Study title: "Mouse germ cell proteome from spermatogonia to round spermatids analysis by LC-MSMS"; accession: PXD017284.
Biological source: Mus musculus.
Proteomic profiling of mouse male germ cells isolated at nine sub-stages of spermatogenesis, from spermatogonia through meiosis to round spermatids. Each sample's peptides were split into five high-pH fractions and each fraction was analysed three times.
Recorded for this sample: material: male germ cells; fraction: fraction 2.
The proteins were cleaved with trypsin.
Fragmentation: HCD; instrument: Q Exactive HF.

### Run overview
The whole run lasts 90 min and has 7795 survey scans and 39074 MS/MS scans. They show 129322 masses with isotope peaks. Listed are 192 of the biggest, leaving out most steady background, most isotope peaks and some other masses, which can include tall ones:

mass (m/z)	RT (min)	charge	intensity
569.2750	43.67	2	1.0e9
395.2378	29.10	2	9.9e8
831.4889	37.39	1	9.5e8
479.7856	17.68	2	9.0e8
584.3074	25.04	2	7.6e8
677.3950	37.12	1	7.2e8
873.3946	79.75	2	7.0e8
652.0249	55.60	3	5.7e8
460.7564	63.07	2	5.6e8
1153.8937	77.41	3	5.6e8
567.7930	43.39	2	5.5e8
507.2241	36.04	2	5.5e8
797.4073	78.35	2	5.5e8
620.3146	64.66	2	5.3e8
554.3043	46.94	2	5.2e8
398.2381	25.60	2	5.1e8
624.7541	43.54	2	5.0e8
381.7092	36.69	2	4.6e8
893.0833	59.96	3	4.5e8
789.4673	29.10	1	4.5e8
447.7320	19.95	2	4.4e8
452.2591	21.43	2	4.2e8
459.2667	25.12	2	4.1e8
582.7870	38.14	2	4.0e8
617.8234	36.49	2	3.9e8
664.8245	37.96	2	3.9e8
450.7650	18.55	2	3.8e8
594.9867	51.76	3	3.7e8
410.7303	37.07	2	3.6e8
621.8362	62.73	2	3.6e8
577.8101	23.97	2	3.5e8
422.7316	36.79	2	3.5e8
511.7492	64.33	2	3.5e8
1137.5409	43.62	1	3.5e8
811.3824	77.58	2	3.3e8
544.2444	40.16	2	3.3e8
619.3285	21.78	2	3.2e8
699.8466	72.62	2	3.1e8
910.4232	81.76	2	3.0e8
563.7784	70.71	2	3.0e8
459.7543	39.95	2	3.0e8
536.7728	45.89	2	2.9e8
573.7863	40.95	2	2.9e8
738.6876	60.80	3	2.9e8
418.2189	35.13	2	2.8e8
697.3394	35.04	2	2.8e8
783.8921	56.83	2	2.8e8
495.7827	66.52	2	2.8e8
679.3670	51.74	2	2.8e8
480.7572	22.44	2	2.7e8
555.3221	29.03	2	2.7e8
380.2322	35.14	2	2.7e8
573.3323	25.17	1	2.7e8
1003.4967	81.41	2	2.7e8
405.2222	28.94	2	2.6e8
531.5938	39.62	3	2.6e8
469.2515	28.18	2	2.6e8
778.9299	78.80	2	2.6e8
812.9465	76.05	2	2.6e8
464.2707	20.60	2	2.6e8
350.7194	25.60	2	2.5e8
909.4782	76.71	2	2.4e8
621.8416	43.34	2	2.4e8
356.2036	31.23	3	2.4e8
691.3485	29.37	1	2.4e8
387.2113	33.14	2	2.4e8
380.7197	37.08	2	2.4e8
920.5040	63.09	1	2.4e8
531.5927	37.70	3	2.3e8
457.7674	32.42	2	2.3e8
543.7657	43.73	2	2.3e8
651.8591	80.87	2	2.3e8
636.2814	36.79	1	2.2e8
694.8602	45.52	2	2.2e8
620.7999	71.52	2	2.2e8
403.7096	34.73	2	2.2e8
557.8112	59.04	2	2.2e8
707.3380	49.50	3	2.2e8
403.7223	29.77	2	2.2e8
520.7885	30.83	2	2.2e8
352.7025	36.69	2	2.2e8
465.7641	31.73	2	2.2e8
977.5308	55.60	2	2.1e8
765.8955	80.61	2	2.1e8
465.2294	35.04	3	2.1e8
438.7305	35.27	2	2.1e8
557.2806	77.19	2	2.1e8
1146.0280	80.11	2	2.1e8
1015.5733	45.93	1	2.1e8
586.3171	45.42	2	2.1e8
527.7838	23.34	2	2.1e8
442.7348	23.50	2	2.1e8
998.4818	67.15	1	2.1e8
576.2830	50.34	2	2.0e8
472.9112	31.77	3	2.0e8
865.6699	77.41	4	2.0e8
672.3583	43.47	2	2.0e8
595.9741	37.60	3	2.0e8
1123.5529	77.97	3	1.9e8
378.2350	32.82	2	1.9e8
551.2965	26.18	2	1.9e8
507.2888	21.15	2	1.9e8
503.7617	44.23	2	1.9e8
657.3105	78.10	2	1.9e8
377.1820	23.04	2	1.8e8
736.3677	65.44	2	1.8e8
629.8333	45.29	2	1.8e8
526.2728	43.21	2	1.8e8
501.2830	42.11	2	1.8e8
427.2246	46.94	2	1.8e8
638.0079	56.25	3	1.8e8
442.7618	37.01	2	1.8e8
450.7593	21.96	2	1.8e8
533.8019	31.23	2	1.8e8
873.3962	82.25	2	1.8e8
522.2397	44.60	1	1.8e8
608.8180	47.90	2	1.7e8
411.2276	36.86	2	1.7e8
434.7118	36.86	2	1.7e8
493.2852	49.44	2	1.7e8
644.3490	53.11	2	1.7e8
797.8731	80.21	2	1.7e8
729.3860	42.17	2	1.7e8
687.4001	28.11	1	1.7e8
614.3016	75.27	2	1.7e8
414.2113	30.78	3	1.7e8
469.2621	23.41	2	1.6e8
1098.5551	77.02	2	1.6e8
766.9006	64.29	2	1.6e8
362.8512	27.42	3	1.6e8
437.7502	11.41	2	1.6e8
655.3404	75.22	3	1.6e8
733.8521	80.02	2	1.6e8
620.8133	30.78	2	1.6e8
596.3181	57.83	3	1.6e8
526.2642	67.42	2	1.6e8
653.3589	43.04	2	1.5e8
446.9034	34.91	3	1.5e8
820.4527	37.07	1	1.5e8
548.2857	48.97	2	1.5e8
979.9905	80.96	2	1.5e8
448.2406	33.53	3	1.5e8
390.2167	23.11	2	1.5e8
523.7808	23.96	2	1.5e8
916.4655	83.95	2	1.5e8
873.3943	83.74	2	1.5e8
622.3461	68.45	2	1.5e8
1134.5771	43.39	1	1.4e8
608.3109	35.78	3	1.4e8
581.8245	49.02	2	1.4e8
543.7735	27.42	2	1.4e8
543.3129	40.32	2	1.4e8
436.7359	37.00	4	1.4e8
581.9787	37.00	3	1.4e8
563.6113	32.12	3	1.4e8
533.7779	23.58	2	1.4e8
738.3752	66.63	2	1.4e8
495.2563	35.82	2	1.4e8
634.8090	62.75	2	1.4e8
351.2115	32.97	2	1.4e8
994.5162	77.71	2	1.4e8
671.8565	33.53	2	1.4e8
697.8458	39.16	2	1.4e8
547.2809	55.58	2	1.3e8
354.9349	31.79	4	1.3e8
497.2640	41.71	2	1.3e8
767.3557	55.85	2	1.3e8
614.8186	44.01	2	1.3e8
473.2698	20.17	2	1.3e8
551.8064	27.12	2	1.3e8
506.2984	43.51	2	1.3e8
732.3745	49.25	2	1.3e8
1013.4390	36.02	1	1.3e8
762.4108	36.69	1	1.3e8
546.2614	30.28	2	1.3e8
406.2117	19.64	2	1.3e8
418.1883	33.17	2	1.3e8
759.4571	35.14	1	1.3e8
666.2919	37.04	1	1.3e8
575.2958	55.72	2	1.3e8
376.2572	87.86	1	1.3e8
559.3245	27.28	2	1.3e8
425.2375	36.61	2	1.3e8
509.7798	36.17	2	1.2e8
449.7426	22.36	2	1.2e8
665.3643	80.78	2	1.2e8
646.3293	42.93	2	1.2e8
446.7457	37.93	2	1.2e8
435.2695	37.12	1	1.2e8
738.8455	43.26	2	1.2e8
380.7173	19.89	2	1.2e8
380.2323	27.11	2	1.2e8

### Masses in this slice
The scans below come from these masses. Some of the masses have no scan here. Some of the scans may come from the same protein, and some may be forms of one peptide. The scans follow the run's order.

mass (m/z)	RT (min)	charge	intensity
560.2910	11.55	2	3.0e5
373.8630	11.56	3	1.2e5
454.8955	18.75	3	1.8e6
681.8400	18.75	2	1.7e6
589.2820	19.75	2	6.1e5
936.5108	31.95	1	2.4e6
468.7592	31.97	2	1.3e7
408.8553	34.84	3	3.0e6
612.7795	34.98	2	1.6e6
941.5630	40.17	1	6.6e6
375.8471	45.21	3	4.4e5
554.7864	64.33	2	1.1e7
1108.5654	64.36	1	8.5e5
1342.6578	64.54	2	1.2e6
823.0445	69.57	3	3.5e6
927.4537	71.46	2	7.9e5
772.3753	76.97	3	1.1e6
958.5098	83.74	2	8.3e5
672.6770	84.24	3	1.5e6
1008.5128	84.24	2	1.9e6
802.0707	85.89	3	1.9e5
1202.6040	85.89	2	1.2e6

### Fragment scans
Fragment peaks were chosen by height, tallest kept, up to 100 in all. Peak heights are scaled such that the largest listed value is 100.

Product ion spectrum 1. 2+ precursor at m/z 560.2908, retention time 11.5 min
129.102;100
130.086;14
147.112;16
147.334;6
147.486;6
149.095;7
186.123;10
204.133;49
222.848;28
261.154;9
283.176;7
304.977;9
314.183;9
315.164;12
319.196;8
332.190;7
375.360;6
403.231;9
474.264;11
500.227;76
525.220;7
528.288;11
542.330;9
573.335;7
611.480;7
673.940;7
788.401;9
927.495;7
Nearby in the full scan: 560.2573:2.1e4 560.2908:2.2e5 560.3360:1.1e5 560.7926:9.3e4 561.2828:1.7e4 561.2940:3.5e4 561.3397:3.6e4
Suggested sequence: KAM(+15.99)EAVAAQGK
P(correct): 0.99
Protein: Phosphoglycerate mutase 1 (Pgam1, Q9DBJ1) (or a close relative)
Marked peaks: 129.10 [y1-H2O], 130.09 [y1-NH3], 147.11 [y1], 186.12 [y2-H2O], 204.13 [y2], 283.18 [b3-CH4SO], 314.18 [y3-H2O], 315.16 [y3-NH3], 332.19 [y3], 403.23 [y4], 474.26 [y5], 573.34 [y6], 788.40 [b8]

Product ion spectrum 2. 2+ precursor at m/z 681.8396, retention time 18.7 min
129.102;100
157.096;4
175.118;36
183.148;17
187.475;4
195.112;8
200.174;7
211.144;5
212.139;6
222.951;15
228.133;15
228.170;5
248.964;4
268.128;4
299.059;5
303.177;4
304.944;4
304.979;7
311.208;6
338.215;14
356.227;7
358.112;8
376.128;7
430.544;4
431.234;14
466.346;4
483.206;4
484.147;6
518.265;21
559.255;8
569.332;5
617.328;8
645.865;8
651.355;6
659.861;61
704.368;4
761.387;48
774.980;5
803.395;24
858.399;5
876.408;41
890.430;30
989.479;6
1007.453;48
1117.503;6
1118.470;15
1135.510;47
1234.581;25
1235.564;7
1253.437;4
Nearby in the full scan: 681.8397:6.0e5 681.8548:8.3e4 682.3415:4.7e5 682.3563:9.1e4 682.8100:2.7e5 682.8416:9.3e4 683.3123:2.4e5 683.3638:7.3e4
Suggested sequence: KVQMDGSVSGAQR
P(correct): 0.99
Protein: Liprin-alpha 1 (Ppfia1, B8QI33)
Marked peaks: 175.12 [y1], 200.17 [a2], 211.14 [b2-NH3], 228.13 [internal VQ], 228.17 [b2], 303.18 [y2], 338.22 [b3-H2O], 356.23 [b3], 431.23 [y4], 518.27 [y5], 559.26 [y11-H2O 2+], 617.33 [y6], 704.37 [y7], 761.39 [y8], 858.40 [y9-H2O], 876.41 [y9], 1007.45 [y10], 1117.50 [y11-H2O], 1135.51 [y11], 1234.58 [y12]

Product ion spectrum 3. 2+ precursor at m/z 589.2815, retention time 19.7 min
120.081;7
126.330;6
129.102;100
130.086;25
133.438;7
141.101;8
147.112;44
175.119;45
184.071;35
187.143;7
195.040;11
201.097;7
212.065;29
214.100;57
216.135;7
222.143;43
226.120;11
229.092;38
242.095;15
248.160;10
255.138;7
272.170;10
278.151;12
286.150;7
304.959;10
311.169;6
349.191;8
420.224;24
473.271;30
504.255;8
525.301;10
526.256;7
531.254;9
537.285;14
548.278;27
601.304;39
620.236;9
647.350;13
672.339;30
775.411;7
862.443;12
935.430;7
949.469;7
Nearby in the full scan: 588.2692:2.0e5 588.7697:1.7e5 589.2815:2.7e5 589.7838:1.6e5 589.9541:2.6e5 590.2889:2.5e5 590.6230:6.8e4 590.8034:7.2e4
Suggested sequence: NNSSQVQAAMK
P(correct): 0.99
Protein: Mitochondrial import receptor subunit TOM70 (Tomm70, Q9CZW5)
Marked peaks: 129.10 [y1-H2O], 130.09 [y1-NH3], 147.11 [y1], 201.10 [a2], 212.07 [b2-NH3], 229.09 [b2], 278.15 [y2], 349.19 [y3], 420.22 [y4], 531.25 [y5-NH3], 548.28 [y5], 647.35 [y6], 775.41 [y7], 862.44 [y8], 949.47 [y9]

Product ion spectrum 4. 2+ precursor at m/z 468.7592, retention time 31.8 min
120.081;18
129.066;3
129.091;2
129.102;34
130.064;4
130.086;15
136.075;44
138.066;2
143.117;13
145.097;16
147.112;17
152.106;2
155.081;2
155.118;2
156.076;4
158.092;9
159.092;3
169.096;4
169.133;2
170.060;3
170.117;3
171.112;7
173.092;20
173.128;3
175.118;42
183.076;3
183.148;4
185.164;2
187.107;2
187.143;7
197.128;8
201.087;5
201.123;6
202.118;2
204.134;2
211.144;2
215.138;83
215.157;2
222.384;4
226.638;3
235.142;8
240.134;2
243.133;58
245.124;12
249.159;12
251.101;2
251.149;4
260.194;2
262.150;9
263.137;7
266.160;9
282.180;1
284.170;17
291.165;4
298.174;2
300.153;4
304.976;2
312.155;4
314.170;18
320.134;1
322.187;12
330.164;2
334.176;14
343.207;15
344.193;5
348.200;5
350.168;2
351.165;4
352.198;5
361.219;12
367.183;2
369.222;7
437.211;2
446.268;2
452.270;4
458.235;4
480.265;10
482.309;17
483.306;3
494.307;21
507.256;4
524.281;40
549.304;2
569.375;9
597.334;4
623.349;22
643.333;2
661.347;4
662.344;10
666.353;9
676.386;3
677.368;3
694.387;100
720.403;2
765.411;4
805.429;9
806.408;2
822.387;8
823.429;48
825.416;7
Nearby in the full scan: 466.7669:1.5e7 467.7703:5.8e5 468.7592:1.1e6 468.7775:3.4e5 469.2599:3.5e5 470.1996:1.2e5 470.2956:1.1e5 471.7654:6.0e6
Suggested sequence: IEAVYVSR
P(correct): 0.99
Protein: RNA-binding protein 15 (Rbm15, Q0VBL3)
Marked peaks: 136.08 [Imm-Y], 143.12 [internal AV-CO], 158.09 [y1-NH3], 169.10 [internal VS-H2O], 171.11 [internal AV], 173.09 [internal EA-CO], 175.12 [y1], 183.08 [internal EA-H2O], 187.11 [internal VS], 201.09 [internal EA], 215.14 [a2], 235.14 [internal VY-CO], 243.13 [b2], 245.12 [y2-NH3], 262.15 [y2], 263.14 [internal VY], 300.15 [internal EAV], 314.17 [b3], 334.18 [internal AVY], 343.21 [y3-H2O], 344.19 [y3-NH3], 350.17 [internal YVS], 361.22 [y3], 507.26 [y4-NH3], 524.28 [y4], 623.35 [y5], 694.39 [y6], 806.41 [y7-NH3], 823.43 [y7]

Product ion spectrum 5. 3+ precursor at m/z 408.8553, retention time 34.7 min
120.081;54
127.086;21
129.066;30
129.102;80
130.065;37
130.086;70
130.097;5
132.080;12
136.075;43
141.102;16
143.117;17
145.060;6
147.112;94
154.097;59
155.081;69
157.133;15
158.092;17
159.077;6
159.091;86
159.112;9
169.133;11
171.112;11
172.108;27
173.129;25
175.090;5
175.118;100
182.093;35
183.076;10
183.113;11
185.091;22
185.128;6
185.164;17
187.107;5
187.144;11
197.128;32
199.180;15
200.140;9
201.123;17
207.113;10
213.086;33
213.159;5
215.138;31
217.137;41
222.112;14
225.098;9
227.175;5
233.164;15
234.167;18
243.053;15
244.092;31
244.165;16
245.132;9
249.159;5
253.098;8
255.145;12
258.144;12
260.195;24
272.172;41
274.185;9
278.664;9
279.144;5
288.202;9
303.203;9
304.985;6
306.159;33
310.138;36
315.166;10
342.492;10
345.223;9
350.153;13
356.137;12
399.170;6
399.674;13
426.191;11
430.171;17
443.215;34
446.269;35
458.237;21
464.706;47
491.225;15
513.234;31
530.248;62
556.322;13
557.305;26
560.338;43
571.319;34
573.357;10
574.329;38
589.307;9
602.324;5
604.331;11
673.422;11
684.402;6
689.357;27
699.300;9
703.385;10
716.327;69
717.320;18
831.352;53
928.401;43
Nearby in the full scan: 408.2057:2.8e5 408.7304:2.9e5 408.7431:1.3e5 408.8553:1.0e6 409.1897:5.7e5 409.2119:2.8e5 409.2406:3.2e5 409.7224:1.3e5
Suggested sequence: QAPPDWSHMR
P(correct): 0.99
Protein: HIRA-interacting protein 3 (Hirip3, Q8BLH7)
Marked peaks: 158.09 [y1-NH3], 159.09 [Imm-W], 172.11 [a2], 175.12 [y1], 182.09 [b2-H2O], 183.08 [b2-NH3], 222.11 [y3 2+], 279.14 [b3-H2O], 306.16 [y2], 310.14 [y7 3+], 342.49 [y8 3+], 350.15 [y5-NH3 2+], 356.14 [internal SHM], 426.19 [y3-NH3], 443.22 [y3], 464.71 [y7 2+], 491.23 [b5-H2O], 513.23 [y8 2+], 530.25 [y4], 699.30 [y5-NH3], 716.33 [y5], 831.35 [y6], 928.40 [y7]

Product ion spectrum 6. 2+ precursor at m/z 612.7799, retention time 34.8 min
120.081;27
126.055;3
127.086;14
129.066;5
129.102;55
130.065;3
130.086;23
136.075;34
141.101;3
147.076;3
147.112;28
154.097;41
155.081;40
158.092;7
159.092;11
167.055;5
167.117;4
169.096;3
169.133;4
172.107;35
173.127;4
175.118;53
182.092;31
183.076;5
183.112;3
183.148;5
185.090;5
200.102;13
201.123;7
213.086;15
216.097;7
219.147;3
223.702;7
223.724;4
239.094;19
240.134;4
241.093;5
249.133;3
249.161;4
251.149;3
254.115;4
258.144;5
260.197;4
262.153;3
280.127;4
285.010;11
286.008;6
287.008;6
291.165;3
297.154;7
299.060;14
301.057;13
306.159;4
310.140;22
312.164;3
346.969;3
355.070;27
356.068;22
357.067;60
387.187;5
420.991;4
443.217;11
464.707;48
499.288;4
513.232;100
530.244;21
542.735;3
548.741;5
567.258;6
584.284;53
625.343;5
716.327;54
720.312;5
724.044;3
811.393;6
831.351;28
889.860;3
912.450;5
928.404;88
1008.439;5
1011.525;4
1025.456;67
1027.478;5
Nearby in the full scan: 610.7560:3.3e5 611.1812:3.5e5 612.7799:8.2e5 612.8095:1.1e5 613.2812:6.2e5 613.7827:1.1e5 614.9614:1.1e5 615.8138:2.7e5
The same neutral mass as scan 5, in a different charge state and at about the same time. Recurring here: scan 5's y2, y3, y4, y5, y6, y7, y7 2+ and y8 2+.
Suggested sequence: QAPPDWSHMR
P(correct): 0.99
Protein: HIRA-interacting protein 3 (Hirip3, Q8BLH7)
Marked peaks: 141.10 [internal AP-CO], 158.09 [y1-NH3], 159.09 [Imm-W], 169.10 [internal AP], 172.11 [a2], 175.12 [y1], 182.09 [b2-H2O], 183.08 [b2-NH3], 185.09 [internal PD-CO], 200.10 [b2], 213.09 [internal PD], 280.13 [b3-NH3], 297.15 [b3], 306.16 [y2], 310.14 [internal PPD], 443.22 [y3], 464.71 [y7 2+], 513.23 [y8 2+], 530.24 [y4], 716.33 [y5], 831.35 [y6], 928.40 [y7], 1008.44 [y8-NH3], 1025.46 [y8]

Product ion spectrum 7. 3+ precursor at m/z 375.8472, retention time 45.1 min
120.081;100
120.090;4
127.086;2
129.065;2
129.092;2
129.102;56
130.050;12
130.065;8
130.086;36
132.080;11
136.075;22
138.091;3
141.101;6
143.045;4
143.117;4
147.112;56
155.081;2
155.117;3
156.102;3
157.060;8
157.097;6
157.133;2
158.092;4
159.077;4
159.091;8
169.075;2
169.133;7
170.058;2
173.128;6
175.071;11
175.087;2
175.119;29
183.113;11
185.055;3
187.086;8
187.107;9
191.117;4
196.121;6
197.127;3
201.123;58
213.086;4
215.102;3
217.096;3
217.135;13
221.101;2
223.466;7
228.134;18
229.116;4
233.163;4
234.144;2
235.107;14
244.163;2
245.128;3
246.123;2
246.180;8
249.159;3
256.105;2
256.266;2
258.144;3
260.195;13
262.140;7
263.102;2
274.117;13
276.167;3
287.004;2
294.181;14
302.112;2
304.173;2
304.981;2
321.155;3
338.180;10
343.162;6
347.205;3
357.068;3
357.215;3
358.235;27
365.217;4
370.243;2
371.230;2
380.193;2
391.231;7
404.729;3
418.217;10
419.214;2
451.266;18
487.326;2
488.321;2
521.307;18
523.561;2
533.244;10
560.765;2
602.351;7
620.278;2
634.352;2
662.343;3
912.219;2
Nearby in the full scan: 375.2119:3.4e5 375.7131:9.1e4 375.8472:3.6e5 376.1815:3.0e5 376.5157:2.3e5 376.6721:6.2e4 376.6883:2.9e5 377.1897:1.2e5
Suggested sequence: unidentified

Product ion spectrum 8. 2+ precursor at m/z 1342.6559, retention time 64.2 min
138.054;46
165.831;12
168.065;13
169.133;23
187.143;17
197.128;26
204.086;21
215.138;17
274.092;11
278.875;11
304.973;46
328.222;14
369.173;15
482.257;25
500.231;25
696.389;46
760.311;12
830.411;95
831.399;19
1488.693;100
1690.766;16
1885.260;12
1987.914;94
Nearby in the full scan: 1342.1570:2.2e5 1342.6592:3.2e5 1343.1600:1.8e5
Suggested sequence: TLLGDPVPSLSDPASTSSQPGSQSQAR picked at isotope +1
P(correct): 0.60
Protein: Arf-GAP domain and FG repeat-containing protein 2 (Agfg2, Q80WC7), if the peptide is right
Marked peaks: 187.14 [a2], 197.13 [b2-H2O], 215.14 [b2], 328.22 [b3], 369.17 [internal GDPV], 482.26 [b5-H2O], 500.23 [internal PSLSD], 696.39 [b7], 830.41 [y8], 1488.69 [y15], 1690.77 [y17], 1987.91 [y20]

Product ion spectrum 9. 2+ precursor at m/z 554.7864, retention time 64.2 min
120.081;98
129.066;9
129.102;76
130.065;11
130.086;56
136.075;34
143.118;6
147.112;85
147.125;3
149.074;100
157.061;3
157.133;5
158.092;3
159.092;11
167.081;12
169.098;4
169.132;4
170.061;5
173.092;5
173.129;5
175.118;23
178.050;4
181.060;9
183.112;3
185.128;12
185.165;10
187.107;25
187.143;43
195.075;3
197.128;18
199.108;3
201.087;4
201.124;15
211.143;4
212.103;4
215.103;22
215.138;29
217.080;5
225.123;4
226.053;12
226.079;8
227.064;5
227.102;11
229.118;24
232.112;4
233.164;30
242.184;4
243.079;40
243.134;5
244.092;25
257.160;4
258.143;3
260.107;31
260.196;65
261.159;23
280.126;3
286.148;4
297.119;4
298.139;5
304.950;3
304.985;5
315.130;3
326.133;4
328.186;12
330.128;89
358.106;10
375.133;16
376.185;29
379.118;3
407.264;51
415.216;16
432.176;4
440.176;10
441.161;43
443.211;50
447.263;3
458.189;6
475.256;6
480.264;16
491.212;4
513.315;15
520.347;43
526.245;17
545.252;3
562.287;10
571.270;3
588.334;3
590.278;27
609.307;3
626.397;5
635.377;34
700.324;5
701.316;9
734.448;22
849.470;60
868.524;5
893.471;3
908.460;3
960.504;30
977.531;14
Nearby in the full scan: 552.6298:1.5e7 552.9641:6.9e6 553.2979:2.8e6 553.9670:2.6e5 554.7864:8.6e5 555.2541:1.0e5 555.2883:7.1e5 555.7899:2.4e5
Suggested sequence: MQDVDLFIK
P(correct): 0.99
Protein: O-phosphoseryl-tRNA(Sec) selenium transferase (Sepsecs, Q6P6M7)
Marked peaks: 120.08 [Imm-F], 129.10 [y1-H2O], 130.09 [y1-NH3], 147.11 [y1], 232.11 [a2], 242.18 [y2-H2O], 243.08 [b2-NH3], 260.11 [b2], 260.20 [y2], 328.19 [internal VDL], 330.13 [internal DVD], 358.11 [b3-NH3], 375.13 [b3], 376.19 [internal DLF], 407.26 [y3], 443.21 [internal DVDL], 458.19 [internal QDVD], 475.26 [internal VDLF], 480.26 [y8-H2O 2+], 520.35 [y4], 635.38 [y5], 734.45 [y6], 849.47 [y7], 960.50 [y8-NH3], 977.53 [y8]

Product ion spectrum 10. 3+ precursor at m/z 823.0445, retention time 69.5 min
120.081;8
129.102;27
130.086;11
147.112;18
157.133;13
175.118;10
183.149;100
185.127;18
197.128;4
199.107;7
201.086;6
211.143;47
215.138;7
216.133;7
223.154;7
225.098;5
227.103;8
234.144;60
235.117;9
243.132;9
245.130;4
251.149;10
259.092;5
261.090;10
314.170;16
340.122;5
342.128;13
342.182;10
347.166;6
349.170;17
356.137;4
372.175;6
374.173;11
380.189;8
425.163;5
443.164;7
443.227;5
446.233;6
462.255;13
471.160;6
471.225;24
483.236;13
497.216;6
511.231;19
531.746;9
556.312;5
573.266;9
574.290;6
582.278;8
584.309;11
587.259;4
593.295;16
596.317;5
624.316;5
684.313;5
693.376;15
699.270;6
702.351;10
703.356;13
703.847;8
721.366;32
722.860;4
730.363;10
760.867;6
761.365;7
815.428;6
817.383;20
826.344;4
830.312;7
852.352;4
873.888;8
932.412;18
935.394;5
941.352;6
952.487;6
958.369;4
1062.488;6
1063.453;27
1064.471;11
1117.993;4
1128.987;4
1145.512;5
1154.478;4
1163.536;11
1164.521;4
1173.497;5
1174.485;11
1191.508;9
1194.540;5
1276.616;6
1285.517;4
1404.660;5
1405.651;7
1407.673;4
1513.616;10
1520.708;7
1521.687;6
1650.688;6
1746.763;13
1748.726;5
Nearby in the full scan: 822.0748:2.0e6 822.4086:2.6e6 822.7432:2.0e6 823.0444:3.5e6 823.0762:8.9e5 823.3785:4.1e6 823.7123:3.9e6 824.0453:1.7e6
Suggested sequence: no reliable match

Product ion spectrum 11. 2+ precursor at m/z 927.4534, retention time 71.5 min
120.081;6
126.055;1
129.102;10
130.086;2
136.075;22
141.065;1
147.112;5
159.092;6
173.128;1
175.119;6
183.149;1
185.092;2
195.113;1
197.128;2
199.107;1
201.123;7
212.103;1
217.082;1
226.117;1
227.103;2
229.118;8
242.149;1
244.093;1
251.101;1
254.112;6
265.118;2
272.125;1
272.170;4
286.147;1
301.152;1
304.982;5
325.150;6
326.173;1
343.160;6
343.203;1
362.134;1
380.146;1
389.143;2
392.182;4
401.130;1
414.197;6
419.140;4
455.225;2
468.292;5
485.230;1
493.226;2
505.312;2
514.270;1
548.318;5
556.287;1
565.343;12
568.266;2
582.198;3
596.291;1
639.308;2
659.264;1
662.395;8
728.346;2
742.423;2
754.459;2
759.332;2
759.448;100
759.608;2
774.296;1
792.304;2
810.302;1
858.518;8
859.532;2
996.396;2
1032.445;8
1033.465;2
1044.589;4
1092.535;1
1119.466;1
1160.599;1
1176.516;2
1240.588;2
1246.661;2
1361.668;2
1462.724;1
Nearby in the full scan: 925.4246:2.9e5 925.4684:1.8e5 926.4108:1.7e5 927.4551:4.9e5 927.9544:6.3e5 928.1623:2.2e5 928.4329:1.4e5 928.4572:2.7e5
Suggested sequence: DLYTDSDWVPPPPPVR
P(correct): 0.99
Protein: RNA-binding protein 15 (Rbm15, Q0VBL3)
Marked peaks: 136.08 [Imm-Y], 159.09 [Imm-W], 175.12 [y1], 195.11 [internal PP], 197.13 [internal VP], 201.12 [a2], 217.08 [internal TD], 229.12 [b2], 265.12 [internal YT], 362.13 [internal YTD-H2O], 380.15 [internal YTD], 389.14 [internal SDW], 392.18 [b3], 419.14 [internal TDSD], 468.29 [y4], 493.23 [b4], 548.32 [y5-NH3], 565.34 [y5], 662.40 [y6], 742.42 [y7-NH3], 759.45 [y7], 792.30 [b7-H2O], 810.30 [b7], 858.52 [y8], 996.40 [b8], 1044.59 [y9], 1246.66 [y11], 1361.67 [y12], 1462.72 [y13]

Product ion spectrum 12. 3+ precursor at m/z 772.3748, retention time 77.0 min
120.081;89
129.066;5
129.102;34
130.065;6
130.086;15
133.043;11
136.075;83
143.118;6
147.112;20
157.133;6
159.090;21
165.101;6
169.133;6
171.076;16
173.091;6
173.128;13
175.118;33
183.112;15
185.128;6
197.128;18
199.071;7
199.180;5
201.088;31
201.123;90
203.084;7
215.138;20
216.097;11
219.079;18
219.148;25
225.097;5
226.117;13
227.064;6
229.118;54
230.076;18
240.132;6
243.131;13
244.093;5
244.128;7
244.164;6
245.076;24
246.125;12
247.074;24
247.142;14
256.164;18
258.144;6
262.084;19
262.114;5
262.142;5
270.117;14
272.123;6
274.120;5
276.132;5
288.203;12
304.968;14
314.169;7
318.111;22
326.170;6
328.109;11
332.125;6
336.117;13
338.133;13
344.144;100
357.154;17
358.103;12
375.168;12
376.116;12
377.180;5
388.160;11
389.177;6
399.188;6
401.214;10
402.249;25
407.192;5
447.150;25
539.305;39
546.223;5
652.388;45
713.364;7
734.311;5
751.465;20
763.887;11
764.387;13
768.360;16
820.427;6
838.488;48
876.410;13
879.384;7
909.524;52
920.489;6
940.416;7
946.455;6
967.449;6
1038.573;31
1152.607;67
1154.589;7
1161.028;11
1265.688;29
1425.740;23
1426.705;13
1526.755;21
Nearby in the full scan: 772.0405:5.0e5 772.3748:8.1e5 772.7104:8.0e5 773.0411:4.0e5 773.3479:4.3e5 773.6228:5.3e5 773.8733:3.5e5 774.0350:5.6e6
Suggested sequence: no confident match

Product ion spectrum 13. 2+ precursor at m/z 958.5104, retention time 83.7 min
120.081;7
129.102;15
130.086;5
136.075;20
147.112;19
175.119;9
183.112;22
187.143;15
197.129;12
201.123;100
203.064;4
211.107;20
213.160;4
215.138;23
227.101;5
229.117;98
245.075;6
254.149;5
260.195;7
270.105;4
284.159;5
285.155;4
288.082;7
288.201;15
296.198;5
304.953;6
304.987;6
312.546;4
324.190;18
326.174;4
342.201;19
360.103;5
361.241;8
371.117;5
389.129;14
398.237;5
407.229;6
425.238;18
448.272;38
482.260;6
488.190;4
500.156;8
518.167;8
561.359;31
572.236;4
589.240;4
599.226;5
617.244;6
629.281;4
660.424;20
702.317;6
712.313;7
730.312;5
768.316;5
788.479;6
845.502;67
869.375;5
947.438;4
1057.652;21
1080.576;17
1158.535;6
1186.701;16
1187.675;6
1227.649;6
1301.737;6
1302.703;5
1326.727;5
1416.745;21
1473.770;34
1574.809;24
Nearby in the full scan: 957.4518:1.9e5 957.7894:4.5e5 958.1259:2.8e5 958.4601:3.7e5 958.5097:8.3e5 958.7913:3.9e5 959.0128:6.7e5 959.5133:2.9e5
Suggested sequence: EVLTGN(+0.98)DEVIGQVLSTLK
P(correct): 0.90
Protein: V-type proton ATPase subunit S1 (Atp6ap1, Q9R1Q9)
Marked peaks: 129.10 [y1-H2O], 130.09 [y1-NH3], 147.11 [y1], 187.14 [internal LT-CO], 201.12 [a2], 211.11 [b2-H2O], 213.16 [internal VL], 215.14 [internal LT], 229.12 [b2], 245.08 [internal DE], 260.20 [y2], 285.16 [internal GQV], 288.08 [internal GN(+0.98)D], 324.19 [b3-H2O], 342.20 [b3], 360.10 [internal N(+0.98)DE], 361.24 [y3], 389.13 [internal TGN(+0.98)D], 398.24 [internal VIGQ], 425.24 [b4-H2O], 448.27 [y4], 482.26 [b5-H2O], 561.36 [y5], 660.42 [y6], 712.31 [b7-H2O], 730.31 [b7], 788.48 [y7], 845.50 [y8], 1057.65 [y10], 1186.70 [y11], 1301.74 [y12], 1416.75 [y13], 1473.77 [y14], 1574.81 [y15]

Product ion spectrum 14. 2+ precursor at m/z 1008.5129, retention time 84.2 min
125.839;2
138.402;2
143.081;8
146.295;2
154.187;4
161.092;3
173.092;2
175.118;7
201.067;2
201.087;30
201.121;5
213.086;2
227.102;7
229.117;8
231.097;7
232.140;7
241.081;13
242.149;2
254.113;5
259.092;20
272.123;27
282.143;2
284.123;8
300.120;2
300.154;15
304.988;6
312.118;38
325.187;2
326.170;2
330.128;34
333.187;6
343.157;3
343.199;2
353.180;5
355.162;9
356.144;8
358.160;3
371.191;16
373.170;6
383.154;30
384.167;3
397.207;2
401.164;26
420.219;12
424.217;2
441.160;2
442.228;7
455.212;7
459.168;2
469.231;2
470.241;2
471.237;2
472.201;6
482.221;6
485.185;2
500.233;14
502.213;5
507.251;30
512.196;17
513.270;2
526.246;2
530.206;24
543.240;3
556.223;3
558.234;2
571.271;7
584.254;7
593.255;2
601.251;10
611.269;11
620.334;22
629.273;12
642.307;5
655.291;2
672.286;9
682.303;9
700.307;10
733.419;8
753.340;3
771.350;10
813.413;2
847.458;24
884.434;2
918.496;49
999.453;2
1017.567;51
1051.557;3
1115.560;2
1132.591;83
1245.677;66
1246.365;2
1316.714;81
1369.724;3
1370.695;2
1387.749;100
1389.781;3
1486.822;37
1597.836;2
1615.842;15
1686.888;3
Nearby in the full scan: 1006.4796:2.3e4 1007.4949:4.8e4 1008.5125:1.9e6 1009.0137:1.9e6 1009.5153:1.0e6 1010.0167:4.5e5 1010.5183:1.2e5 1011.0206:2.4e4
Suggested sequence: EEAAEVAALDVANIISSTGR
P(correct): 0.99
Protein: HIRA-interacting protein 3 (Hirip3, Q8BLH7)
Marked peaks: 143.08 [internal AA], 173.09 [internal EA-CO], 175.12 [y1], 201.09 [internal EA], 201.12 [internal IS], 229.12 [internal EV], 231.10 [a2], 232.14 [y2], 241.08 [b2-H2O], 242.15 [internal VAA], 254.11 [internal EAA-H2O], 259.09 [b2], 272.12 [internal EAA], 282.14 [internal AEV-H2O], 300.15 [internal AEV], 312.12 [b3-H2O], 330.13 [b3], 333.19 [y3], 371.19 [internal AAEV], 373.17 [a4], 383.15 [b4-H2O], 401.16 [b4], 420.22 [y4], 502.21 [a5], 507.25 [y5], 512.20 [b5-H2O], 530.21 [b5], 611.27 [b6-H2O], 620.33 [y6], 629.27 [b6], 682.30 [b7-H2O], 700.31 [b7], 733.42 [y7], 753.34 [b8-H2O], 771.35 [b8], 847.46 [y8], 884.43 [b9], 918.50 [y9], 999.45 [b10], 1017.57 [y10], 1115.56 [y11-NH3], 1132.59 [y11], 1245.68 [y12], 1316.71 [y13], 1369.72 [y14-H2O], 1387.75 [y14], 1486.82 [y15], 1597.84 [y16-H2O], 1615.84 [y16], 1686.89 [y17]

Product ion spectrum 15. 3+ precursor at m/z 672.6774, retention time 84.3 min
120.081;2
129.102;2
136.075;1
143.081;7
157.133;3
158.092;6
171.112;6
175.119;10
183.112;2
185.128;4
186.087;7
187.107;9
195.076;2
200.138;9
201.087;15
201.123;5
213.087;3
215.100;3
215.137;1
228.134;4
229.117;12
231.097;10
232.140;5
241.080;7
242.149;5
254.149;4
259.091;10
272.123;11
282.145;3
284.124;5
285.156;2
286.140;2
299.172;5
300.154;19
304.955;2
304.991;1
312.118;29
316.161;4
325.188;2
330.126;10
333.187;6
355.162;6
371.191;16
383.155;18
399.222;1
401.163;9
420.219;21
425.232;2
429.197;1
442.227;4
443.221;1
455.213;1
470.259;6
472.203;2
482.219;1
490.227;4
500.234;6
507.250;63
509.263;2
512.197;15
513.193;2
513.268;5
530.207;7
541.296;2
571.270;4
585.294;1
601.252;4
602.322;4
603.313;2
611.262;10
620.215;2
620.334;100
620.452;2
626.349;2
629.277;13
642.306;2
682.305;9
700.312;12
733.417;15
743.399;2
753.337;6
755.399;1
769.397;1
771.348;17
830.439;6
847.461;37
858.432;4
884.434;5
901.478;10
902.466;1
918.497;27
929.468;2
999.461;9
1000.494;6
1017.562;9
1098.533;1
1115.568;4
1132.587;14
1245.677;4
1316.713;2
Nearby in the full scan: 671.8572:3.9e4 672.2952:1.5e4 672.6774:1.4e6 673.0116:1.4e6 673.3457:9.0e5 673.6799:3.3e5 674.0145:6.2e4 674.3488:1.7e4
Same neutral mass as scan 14, at another charge and at about the same time. Recurring here: that scan's y6, y7, y8, y9, y10, y11, y12 and y13.
Suggested sequence: EEAAEVAALDVANIISSTGR
P(correct): 0.99
Protein: HIRA-interacting protein 3 (Hirip3, Q8BLH7)
Marked peaks: 143.08 [internal AA], 157.13 [internal AL-CO], 158.09 [y1-NH3], 171.11 [internal VA], 175.12 [y1], 183.11 [internal IS-H2O], 185.13 [internal AL], 186.09 [internal AN], 187.11 [internal DV-CO], 200.14 [internal NI-CO], 201.09 [internal EA], 201.12 [internal IS], 215.10 [internal DV], 228.13 [internal NI], 229.12 [internal EV], 231.10 [a2], 232.14 [y2], 241.08 [b2-H2O], 242.15 [internal VAA], 259.09 [b2], 272.12 [internal EAA], 282.15 [internal AEV-H2O], 285.16 [internal VAN], 286.14 [internal DVA], 299.17 [internal ANI], 300.15 [internal AEV], 312.12 [b3-H2O], 316.16 [y3-NH3], 330.13 [b3], 333.19 [y3], 371.19 [internal AAEV], 383.16 [b4-H2O], 399.22 [internal ALDV], 401.16 [b4], 420.22 [y4], 490.23 [y5-NH3], 507.25 [y5], 512.20 [b5-H2O], 530.21 [b5], 602.32 [y6-H2O], 603.31 [y6-NH3], 611.26 [b6-H2O], 620.33 [y6], 629.28 [b6], 682.31 [b7-H2O], 700.31 [b7], 733.42 [y7], 753.34 [b8-H2O], 771.35 [b8], 830.44 [y8-NH3], 847.46 [y8], 884.43 [b9], 901.48 [y9-NH3], 918.50 [y9], 999.46 [b10], 1017.56 [y10], 1098.53 [b11], 1115.57 [y11-NH3], 1132.59 [y11], 1245.68 [y12], 1316.71 [y13]

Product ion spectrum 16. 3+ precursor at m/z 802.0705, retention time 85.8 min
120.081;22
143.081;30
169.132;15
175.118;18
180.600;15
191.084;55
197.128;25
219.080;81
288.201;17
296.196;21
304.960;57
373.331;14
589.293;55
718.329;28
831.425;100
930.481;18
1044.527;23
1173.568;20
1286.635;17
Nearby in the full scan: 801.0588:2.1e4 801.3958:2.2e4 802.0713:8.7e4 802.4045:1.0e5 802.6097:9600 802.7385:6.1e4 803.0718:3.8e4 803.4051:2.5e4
Suggested sequence: SMVTAGFEPVVIENVLEGDELR
P(correct): 0.90
Protein: O-phosphoseryl-tRNA(Sec) selenium transferase (Sepsecs, Q6P6M7)
Marked peaks: 120.08 [Imm-F], 169.13 [internal PV-CO], 175.12 [y1], 191.08 [a2], 197.13 [internal PV], 219.08 [b2], 288.20 [y2], 296.20 [internal PVV], 589.29 [y5], 718.33 [y6], 831.43 [y7], 930.48 [y8], 1044.53 [y9], 1173.57 [y10], 1286.64 [y11]

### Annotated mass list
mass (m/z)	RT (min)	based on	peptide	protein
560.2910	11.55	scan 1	KAM(+15.99)EAVAAQGK	Pgam1 (or a close relative)
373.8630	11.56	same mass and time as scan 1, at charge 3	KAM(+15.99)EAVAAQGK	Pgam1 (or a close relative)
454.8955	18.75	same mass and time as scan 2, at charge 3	KVQMDGSVSGAQR	Ppfia1
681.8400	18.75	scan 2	KVQMDGSVSGAQR	Ppfia1
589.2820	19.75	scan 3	NNSSQVQAAMK	Tomm70
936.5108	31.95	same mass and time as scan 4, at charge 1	IEAVYVSR	Rbm15
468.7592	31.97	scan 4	IEAVYVSR	Rbm15
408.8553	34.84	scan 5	QAPPDWSHMR	Hirip3
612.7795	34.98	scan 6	QAPPDWSHMR	Hirip3
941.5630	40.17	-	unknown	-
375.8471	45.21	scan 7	unknown	-
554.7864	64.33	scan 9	MQDVDLFIK	Sepsecs
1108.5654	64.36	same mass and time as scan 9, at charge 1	MQDVDLFIK	Sepsecs
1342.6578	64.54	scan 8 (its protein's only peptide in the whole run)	TLLGDPVPSLSDPASTSSQPGSQSQAR picked at isotope +1 (uncertain)	Agfg2, if the peptide is right (rests on one peptide)
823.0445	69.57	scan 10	unknown	-
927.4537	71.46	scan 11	DLYTDSDWVPPPPPVR	Rbm15
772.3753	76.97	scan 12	unknown	-
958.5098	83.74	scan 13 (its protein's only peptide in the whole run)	EVLTGN(+0.98)DEVIGQVLSTLK	Atp6ap1 (rests on one peptide)
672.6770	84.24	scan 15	EEAAEVAALDVANIISSTGR	Hirip3
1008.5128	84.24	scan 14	EEAAEVAALDVANIISSTGR	Hirip3
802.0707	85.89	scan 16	SMVTAGFEPVVIENVLEGDELR	Sepsecs
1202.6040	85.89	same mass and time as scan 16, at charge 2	SMVTAGFEPVVIENVLEGDELR	Sepsecs

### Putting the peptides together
- Scans 4 and 11: 2 peptides of RNA-binding protein 15 (Rbm15, Q0VBL3). These scans cover residues 246-253 and 578-593 of its 962 residues.
- Scans 5, 6, 14 and 15: 2 peptides of HIRA-interacting protein 3 (Hirip3, Q8BLH7). These scans cover residues 530-549 and 582-591 of its 601 residues.
- Scans 9 and 16: 2 peptides of O-phosphoseryl-tRNA(Sec) selenium transferase (Sepsecs, Q6P6M7). These scans cover residues 178-199 and 444-452 of its 504 residues.